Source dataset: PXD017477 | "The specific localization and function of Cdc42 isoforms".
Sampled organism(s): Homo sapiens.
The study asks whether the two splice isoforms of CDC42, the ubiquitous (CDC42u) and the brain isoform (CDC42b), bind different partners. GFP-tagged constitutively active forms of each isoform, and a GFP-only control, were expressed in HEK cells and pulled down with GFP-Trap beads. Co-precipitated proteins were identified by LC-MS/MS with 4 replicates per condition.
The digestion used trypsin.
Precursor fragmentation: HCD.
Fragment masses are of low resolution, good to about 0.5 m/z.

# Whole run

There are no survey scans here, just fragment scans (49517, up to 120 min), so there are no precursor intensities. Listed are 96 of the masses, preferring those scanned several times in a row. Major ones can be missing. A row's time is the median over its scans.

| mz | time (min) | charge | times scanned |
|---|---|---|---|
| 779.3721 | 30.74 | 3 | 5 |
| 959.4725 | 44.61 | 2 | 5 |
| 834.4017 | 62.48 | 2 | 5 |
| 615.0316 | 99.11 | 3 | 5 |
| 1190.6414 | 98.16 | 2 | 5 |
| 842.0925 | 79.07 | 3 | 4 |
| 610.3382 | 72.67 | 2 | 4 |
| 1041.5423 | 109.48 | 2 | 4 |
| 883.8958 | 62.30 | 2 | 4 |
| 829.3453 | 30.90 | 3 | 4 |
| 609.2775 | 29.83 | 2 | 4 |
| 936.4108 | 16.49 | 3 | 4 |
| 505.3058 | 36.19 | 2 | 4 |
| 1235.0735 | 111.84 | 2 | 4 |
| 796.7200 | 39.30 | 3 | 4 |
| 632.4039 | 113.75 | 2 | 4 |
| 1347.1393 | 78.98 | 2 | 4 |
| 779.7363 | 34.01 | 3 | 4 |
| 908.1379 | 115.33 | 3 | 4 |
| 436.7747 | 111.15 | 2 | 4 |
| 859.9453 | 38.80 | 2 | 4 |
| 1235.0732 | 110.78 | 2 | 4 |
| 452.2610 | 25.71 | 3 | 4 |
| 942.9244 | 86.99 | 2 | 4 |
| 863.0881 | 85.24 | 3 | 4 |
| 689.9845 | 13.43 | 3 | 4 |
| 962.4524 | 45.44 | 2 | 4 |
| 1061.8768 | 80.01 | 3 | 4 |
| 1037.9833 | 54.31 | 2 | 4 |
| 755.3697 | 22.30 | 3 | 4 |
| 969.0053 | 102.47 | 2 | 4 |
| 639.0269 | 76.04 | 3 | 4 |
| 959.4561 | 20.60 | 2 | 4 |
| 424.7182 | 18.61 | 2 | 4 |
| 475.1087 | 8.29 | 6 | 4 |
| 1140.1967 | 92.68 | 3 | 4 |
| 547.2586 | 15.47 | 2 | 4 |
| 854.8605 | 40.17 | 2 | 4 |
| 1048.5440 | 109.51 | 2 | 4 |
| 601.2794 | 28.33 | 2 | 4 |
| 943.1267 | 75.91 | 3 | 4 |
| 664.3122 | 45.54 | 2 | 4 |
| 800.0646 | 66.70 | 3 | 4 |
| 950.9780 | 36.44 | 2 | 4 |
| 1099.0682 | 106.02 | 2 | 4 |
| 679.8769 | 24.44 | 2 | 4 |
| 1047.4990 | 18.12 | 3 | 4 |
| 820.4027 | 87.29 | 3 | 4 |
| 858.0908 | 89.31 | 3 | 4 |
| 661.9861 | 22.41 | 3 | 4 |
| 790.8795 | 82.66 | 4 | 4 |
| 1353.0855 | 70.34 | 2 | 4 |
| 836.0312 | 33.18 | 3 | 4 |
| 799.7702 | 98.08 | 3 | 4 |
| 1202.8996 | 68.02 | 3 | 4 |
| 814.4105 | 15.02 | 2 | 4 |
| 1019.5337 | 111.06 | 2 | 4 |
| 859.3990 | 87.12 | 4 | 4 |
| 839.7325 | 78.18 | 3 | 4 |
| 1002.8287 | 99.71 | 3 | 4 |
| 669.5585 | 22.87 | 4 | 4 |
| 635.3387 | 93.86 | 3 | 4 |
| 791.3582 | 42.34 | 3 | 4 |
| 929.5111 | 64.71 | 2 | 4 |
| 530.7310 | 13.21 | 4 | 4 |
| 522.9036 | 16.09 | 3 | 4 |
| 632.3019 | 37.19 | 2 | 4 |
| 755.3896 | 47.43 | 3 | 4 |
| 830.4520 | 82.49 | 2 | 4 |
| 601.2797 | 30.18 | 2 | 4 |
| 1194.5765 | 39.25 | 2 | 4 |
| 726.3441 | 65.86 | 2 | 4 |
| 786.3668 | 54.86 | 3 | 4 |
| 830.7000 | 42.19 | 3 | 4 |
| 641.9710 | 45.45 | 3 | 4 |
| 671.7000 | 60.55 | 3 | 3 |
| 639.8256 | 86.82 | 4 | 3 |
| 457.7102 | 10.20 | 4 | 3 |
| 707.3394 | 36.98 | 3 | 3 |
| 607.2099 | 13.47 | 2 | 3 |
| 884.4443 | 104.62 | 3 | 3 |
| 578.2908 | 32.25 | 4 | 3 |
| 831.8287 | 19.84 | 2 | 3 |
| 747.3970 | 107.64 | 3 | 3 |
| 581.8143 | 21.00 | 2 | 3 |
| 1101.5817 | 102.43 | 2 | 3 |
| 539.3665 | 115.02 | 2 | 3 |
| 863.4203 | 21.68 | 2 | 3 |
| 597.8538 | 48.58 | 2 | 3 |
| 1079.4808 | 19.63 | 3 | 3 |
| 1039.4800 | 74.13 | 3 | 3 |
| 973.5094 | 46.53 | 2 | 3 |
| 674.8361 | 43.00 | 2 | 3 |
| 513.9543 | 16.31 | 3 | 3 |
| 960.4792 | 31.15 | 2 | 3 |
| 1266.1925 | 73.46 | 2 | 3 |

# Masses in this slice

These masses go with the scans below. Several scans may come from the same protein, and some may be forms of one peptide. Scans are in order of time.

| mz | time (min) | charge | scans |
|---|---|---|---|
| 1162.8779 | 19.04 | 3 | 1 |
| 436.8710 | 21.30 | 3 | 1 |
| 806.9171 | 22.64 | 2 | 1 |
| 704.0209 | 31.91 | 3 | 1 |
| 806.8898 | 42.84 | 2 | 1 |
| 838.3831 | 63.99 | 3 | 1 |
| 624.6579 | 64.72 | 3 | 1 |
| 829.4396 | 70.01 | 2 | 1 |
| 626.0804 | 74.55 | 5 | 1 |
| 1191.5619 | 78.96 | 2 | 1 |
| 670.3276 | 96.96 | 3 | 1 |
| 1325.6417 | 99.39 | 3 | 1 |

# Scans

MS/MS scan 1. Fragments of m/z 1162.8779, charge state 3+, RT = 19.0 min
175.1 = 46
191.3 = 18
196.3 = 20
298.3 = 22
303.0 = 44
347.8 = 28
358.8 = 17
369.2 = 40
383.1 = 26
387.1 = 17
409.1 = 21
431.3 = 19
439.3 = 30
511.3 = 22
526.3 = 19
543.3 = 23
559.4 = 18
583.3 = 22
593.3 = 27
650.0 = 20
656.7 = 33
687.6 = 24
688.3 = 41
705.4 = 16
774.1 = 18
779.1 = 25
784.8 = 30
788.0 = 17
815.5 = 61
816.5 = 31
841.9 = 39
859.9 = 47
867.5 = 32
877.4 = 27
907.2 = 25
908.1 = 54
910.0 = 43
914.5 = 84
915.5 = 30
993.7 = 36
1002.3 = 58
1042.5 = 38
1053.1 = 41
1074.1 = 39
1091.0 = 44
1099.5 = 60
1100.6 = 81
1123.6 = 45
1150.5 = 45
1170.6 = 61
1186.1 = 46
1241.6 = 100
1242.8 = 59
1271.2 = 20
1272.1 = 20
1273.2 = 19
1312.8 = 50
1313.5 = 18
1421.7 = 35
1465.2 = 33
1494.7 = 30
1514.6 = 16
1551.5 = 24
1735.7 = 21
Identified fragments: y(1) 175.1, y(2) 303.0, y(3) 431.3, y(4) 559.4, y(6) 815.5, y(7) 914.5, y(8) 1042.5, y(9) 1099.5, y(10) 1170.6, y(11) 1241.6, y(12) 1312.8, y(25)^2 1271.2, b(6) 387.1, b(21) 1735.7, b(27)^2 1123.6, b(6)-18 369.2, b(22)-18^2 908.1, y(6) 13C 816.5, y(7) 13C 915.5
Likeliest peptide: GGAGGSPGSSSGSGSSREDSAPVATAAAAGQVQQQQQR (0.90)

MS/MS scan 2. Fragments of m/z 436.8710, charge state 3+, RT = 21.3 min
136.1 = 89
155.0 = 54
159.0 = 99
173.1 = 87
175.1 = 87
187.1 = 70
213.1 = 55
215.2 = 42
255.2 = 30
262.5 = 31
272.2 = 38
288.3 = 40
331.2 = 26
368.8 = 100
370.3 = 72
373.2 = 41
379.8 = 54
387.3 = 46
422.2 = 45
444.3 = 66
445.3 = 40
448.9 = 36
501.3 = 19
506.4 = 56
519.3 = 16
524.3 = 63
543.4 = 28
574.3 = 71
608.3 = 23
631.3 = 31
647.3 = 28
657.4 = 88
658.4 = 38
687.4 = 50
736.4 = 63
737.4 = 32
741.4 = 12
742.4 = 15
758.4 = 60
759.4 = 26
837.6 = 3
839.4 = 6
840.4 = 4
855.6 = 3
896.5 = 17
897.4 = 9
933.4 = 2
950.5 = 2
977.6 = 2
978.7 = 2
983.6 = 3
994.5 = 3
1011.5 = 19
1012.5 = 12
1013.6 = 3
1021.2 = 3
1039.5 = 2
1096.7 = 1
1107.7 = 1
Identified fragments: y(1) 175.1, y(2) 288.3, y(3) 387.3, y(4) 524.3, y(6) 736.4, y(6)^2 368.8, y(7) 839.4, y(8) 896.5, y(8)^2 448.9, y(9) 1011.5, y(9)^2 506.4, b(10) 1021.2, y(9)-17 994.5, a(2) 173.1, y(10)^3 or y(3)-17 370.3, y(6) 13C 737.4, y(7) 13C 840.4, y(8) 13C 897.4, y(9) 13C 1012.5
Likeliest peptide: EAPDGCPDHVLR (0.90)

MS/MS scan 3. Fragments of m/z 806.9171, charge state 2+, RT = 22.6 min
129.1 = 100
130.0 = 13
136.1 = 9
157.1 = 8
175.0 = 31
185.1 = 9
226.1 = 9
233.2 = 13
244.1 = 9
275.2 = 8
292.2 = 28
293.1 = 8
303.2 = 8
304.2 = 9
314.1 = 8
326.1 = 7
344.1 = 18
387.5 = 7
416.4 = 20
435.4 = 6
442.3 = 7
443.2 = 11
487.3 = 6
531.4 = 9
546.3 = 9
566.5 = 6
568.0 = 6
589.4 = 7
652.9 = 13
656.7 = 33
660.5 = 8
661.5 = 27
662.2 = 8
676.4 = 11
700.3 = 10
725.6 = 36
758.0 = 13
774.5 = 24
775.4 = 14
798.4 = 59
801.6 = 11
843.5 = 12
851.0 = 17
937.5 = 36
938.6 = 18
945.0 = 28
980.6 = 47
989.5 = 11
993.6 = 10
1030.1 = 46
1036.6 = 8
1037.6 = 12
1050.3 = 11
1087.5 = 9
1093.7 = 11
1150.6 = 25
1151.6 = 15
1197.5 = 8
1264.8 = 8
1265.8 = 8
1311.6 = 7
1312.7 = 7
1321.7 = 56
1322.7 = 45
Identified fragments: y(1) 175.0, y(2) 303.2, y(3) 416.4, y(4) 531.4, y(6) 774.5, y(7) 937.5, y(8) 1036.6, y(9) 1093.7, y(10) 1150.6, y(11) 1264.8, y(12) 1321.7, y(12)^2 661.5, y(13)^2 725.6, b(2) 292.2, b(7) 676.4, b(11) 1197.5, y(1)-18 157.1, y(5)-17 700.3, b(2)-17 275.2, a(4) 435.4, precursor-18^2 798.4, y(6) 13C 775.4, y(7) 13C 938.6, y(10) 13C 1151.6, y(11) 13C 1265.8, y(12) 13C 1322.7
Likeliest peptide: YKGNGGVYGWDLKR (0.99)

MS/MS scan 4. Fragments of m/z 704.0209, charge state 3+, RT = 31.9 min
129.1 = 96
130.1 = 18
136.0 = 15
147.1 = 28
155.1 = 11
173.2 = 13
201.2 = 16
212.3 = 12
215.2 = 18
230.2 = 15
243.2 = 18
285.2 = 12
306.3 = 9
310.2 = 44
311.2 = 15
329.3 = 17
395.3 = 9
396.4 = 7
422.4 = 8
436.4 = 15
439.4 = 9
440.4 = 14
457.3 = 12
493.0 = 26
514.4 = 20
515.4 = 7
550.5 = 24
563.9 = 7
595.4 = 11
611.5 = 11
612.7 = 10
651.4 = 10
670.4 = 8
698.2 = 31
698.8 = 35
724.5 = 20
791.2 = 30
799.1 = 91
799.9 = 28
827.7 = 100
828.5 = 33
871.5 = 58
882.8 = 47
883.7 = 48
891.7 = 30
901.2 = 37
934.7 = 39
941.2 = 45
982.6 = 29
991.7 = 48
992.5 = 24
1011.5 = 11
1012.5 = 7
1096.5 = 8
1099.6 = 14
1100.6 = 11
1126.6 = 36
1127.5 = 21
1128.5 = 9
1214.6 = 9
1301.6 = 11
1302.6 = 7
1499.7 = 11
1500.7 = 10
Identified fragments: y(1) 147.1, y(2) 310.2, y(4) 595.4, y(5) 724.5, y(6) 871.5, y(6)^2 436.4, y(7)^2 493.0, y(8) 1099.6, y(8)^2 550.5, y(9) 1214.6, y(10) 1301.6, y(10)^2 651.4, y(12) 1499.7, y(13)^2 799.1, y(14)^2 827.7, y(15)^2 891.7, y(16)^2 941.2, y(17)^2 991.7, b(2) 230.2, b(3) 329.3, b(4) 457.3, b(5) 514.4, b(6)^2 306.3, b(10) 1011.5, b(11) 1126.6, b(11)^2 563.9, b(16)^2 901.2, y(1)-18 129.1, b(6) or b(12)-18^2 611.5, b(17)^2 or y(17)-18^2 982.6, precursor-18^3 698.2, Imm-Y 136.0, b(5) 13C 515.4, b(10) 13C 1012.5, y(8) 13C 1100.6, b(11) 13C 1127.5, y(10) 13C 1302.6, y(12) 13C 1500.7
Likeliest peptide: KTVQGPPTSDDIFEREYK (0.99)

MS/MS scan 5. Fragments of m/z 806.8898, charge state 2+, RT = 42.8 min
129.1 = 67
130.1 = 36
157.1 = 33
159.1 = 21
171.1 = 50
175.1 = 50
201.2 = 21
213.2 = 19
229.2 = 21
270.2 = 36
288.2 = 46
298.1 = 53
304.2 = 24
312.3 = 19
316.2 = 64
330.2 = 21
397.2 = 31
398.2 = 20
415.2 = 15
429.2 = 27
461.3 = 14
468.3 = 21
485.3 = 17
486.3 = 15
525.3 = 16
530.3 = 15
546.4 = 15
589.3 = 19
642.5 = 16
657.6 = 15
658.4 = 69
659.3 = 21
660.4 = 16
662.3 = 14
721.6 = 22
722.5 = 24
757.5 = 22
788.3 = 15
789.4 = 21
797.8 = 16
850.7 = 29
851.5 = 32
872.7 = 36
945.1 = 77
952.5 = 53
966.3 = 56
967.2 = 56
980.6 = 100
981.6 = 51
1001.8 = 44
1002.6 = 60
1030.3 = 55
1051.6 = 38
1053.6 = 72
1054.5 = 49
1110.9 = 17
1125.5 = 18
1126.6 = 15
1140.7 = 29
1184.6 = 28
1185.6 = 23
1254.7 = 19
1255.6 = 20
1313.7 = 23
Identified fragments: y(1) 175.1, y(2) 304.2, y(5) 658.4, y(7) 952.5, y(8) 1053.6, y(9) 1184.6, y(10) 1313.7, y(10)^2 657.6, y(12)^2 757.5, b(2) 171.1, b(4) 429.2, y(1)-18 157.1, y(3)-18 415.2, precursor-18^2 797.8, y(5) 13C 659.3, y(8) 13C 1054.5, y(9) 13C 1185.6
Likeliest peptide: VAEEMTFFPKEER (0.99)

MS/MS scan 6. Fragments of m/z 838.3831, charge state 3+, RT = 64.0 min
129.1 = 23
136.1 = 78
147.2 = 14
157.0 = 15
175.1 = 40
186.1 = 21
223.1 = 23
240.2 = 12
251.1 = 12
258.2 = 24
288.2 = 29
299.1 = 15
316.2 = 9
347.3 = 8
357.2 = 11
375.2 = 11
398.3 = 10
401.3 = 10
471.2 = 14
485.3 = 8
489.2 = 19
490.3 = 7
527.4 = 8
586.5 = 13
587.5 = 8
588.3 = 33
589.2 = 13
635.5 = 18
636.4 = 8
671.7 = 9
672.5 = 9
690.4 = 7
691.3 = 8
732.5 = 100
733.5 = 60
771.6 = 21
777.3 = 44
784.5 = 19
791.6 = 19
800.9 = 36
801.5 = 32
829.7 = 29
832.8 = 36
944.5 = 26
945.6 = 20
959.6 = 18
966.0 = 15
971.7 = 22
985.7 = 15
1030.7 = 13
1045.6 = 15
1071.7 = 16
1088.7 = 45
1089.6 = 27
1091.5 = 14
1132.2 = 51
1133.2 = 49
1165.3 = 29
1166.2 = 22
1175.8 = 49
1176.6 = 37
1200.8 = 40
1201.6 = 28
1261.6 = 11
Identified fragments: y(1) 175.1, y(2) 288.2, y(3) 401.3, y(6) 672.5, y(9) 985.7, y(14)^2 800.9, y(17)^2 971.7, y(19)^2 1088.7, y(20)^2 1132.2, y(21)^2 1175.8, b(2) 251.1, b(12)^2 691.3, b(14)^2 829.7, y(1)-18 157.0, a(2) 223.1, precursor-18^3 832.8, Imm-Y 136.1
Likeliest peptide: YSSSFCTHD[-18.0106]RNTM[+15.9949]EALPACLLR (0.20); alternatively YSSSFCTHDRNT[-18.0106]M[+15.9949]EALPACLLR (0.10)
Positional isomers that this scan does not fully resolve.

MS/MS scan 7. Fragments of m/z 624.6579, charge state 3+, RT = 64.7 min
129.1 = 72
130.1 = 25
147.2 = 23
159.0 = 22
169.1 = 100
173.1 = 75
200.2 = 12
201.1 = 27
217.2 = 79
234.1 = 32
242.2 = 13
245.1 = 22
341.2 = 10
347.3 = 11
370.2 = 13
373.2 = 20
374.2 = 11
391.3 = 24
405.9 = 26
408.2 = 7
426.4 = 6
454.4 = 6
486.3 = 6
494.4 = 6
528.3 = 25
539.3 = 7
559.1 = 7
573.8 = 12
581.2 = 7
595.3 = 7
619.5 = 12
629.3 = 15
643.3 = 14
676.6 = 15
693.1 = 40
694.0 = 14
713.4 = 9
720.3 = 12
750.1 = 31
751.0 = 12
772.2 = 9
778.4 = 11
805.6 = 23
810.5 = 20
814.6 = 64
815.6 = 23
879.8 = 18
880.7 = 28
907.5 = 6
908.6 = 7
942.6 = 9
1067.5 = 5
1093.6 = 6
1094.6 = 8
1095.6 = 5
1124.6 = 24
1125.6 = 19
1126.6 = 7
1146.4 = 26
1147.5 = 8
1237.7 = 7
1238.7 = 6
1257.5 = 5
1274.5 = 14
Identified fragments: y(1) 147.2, y(2) 234.1, y(3) 347.3, y(4) 494.4, y(5) 595.3, y(7)^2 426.4, y(9) 1067.5, y(10) 1124.6, y(11) 1237.7, y(11)^2 619.5, y(12)^2 676.6, y(13)^2 750.1, y(14)^2 814.6, y(15)^2 879.8, b(2) 245.1, y(1)-18 129.1, a(2) 217.2, y(14)-18^2 or b(7) 805.6, y(10) 13C 1125.6, y(11) 13C 1238.7
Likeliest peptide: LMEFNLGTDKQTFLSK (0.99)

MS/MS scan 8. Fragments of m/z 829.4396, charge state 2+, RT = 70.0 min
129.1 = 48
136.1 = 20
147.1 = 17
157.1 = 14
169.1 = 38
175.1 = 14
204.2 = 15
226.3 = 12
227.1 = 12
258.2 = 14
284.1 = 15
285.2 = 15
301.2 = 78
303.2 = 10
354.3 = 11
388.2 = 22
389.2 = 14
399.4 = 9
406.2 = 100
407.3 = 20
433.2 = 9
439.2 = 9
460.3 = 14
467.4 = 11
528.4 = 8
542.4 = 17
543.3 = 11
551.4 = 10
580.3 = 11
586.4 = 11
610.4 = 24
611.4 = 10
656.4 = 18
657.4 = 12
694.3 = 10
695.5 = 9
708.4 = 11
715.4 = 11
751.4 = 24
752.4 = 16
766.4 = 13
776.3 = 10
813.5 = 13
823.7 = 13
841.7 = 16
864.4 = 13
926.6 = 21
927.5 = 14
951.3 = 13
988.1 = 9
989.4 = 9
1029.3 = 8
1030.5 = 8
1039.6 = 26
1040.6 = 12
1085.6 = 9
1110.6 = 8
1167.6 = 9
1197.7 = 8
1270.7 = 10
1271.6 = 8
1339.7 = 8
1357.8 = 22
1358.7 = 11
Identified fragments: y(2) 204.2, y(3) 301.2, y(4) 388.2, b(3) 389.2, b(4) 460.3, b(7) 813.5, b(8) 926.6, b(9) 1039.6, b(10) 1167.6, b(11) 1270.7, b(12) 1357.8, y(3)-17 284.1, b(12)-18 1339.7, b(8) 13C 927.5, b(9) 13C 1040.6, b(11) 13C 1271.6, b(12) 13C 1358.7
Likeliest peptide: KLFAPQQILQCSPAN (0.90)

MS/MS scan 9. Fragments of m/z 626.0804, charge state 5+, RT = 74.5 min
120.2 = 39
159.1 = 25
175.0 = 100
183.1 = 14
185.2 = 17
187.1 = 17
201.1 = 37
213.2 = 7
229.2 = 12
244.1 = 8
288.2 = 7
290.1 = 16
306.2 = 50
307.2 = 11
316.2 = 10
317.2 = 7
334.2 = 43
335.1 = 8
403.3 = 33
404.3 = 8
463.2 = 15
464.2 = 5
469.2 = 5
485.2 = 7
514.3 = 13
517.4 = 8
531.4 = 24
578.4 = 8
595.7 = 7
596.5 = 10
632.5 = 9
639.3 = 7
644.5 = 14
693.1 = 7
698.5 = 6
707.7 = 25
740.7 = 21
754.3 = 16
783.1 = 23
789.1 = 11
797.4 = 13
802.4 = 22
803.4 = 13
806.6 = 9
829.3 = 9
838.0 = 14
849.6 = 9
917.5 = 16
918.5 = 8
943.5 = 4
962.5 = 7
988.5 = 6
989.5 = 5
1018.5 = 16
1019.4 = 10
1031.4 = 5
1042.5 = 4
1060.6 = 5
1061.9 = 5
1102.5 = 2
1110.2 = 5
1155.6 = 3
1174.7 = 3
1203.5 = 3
Identified fragments: none
Likeliest peptide: no peptide assigned

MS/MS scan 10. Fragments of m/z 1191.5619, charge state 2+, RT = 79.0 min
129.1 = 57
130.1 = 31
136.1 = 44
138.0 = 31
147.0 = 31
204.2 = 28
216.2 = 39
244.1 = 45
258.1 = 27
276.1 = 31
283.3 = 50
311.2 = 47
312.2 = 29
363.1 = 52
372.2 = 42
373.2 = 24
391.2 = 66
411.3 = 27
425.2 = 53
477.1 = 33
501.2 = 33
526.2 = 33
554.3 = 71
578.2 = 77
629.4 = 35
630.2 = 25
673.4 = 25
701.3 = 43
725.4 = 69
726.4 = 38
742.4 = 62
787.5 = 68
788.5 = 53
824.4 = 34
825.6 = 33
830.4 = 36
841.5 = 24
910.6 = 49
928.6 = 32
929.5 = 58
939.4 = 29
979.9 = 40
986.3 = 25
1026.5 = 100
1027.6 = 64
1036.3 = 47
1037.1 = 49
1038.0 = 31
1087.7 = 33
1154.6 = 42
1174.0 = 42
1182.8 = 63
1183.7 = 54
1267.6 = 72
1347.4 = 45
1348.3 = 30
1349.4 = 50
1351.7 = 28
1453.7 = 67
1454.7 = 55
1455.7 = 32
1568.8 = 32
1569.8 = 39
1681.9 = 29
Identified fragments: y(2) 276.1, y(3) 363.1, y(4) 477.1, y(5) 578.2, y(6) 725.4, y(7) 824.4, y(8) 939.4, y(9) 1026.5, y(10) 1154.6, y(11) 1267.6, y(13) 1453.7, y(14) 1568.8, y(15) 1681.9, y(15)^2 841.5, b(2) 311.2, b(3) 425.2, b(4) 554.3, b(5) 701.3, b(7) 929.5, b(8) 986.3, y(1)-18 129.1, y(2)-18 258.1, a(2) 283.3, a(4) 526.2, a(5) 673.4, precursor-18^2 1182.8, y(6) 13C 726.4, y(9) 13C 1027.6, y(13) 13C 1454.7
Likeliest peptide: YFNEFLDGELKSDVFTNSEK (0.99)

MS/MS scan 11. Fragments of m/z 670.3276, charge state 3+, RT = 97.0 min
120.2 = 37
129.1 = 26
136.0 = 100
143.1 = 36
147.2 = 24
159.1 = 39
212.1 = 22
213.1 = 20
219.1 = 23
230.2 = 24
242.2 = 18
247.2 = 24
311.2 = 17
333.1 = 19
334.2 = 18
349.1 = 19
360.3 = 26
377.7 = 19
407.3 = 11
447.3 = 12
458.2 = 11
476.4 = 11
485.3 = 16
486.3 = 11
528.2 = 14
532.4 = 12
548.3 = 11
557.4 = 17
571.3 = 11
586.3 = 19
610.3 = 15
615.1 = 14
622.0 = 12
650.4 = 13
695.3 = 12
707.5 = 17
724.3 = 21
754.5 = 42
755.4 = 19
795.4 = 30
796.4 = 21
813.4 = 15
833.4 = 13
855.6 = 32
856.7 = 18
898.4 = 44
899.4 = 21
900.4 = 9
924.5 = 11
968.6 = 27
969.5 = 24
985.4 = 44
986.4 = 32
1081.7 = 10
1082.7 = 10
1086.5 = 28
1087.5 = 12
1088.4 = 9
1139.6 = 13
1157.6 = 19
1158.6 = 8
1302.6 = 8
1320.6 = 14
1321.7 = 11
Identified fragments: y(1) 147.2, y(3) 349.1, y(5) 610.3, y(6) 724.3, y(7) 795.4, y(8) 898.4, y(9) 985.4, y(10) 1086.5, y(11) 1157.6, y(12) 1320.6, b(2) 143.1, b(3) 230.2, b(5) 476.4, y(1)-18 129.1, y(12)-18 1302.6, y(17)-18^2 924.5, b(3)-18 212.1, b(4)-18 311.2, b(5)-18 458.2, b(6)-18 557.4, b(8)-18 833.4, Imm-F 120.2, Imm-Y 136.0, y(8) 13C 899.4, y(9) 13C 986.4, y(10) 13C 1087.5, y(11) 13C 1158.6, y(12) 13C 1321.7
Likeliest peptide: AASVFVLYATSCANNFAMK isolated at M+1 (0.90)

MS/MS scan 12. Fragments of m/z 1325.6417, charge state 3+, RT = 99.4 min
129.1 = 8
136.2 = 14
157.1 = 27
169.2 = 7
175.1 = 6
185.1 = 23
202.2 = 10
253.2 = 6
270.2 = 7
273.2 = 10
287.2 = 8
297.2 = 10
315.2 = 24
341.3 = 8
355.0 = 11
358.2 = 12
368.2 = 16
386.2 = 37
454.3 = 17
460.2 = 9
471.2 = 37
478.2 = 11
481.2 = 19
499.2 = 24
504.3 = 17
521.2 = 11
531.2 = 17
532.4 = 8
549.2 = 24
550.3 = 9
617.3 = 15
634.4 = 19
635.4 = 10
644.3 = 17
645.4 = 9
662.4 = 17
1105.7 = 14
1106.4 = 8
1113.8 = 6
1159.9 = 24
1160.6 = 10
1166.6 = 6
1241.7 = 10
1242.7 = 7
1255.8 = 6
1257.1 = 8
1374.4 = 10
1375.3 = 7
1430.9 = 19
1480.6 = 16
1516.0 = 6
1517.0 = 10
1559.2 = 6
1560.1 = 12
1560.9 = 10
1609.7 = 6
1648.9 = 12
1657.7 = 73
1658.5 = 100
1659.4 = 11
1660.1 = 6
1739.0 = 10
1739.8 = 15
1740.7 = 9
Identified fragments: none
Likeliest peptide: unidentified

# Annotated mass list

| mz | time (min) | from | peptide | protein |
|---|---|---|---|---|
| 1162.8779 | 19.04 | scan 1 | GGAGGSPGSSSGSGSSREDSAPVATAAAAGQVQQQQQR | PPP1R14C |
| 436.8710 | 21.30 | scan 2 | EAPDGCPDHVLR | NCDN |
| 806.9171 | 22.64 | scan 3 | YKGNGGVYGWDLKR | DPM1 |
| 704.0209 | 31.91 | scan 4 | KTVQGPPTSDDIFEREYK | OAT |
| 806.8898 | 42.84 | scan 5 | VAEEMTFFPKEER | TOR1A |
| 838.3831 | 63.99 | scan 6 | YSSSFCTHD[-18.0106]RNTM[+15.9949]EALPACLLR (only a guess) | TK1, if the peptide is right |
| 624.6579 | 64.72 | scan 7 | LMEFNLGTDKQTFLSK | EXOC5 |
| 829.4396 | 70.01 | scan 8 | KLFAPQQILQCSPAN | TK1 |
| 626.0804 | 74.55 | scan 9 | no label | - |
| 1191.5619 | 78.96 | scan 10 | YFNEFLDGELKSDVFTNSEK | EXOC5 |
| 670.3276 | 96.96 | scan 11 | AASVFVLYATSCANNFAMK isolated at M+1 | POLE3 |
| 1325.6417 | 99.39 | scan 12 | no label | - |

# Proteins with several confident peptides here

- Scans 7 and 10: 2 peptides of Exocyst complex component 5 (EXOC5, O00471). These scans cover residues 136-155 and 321-336 of its 708 residues.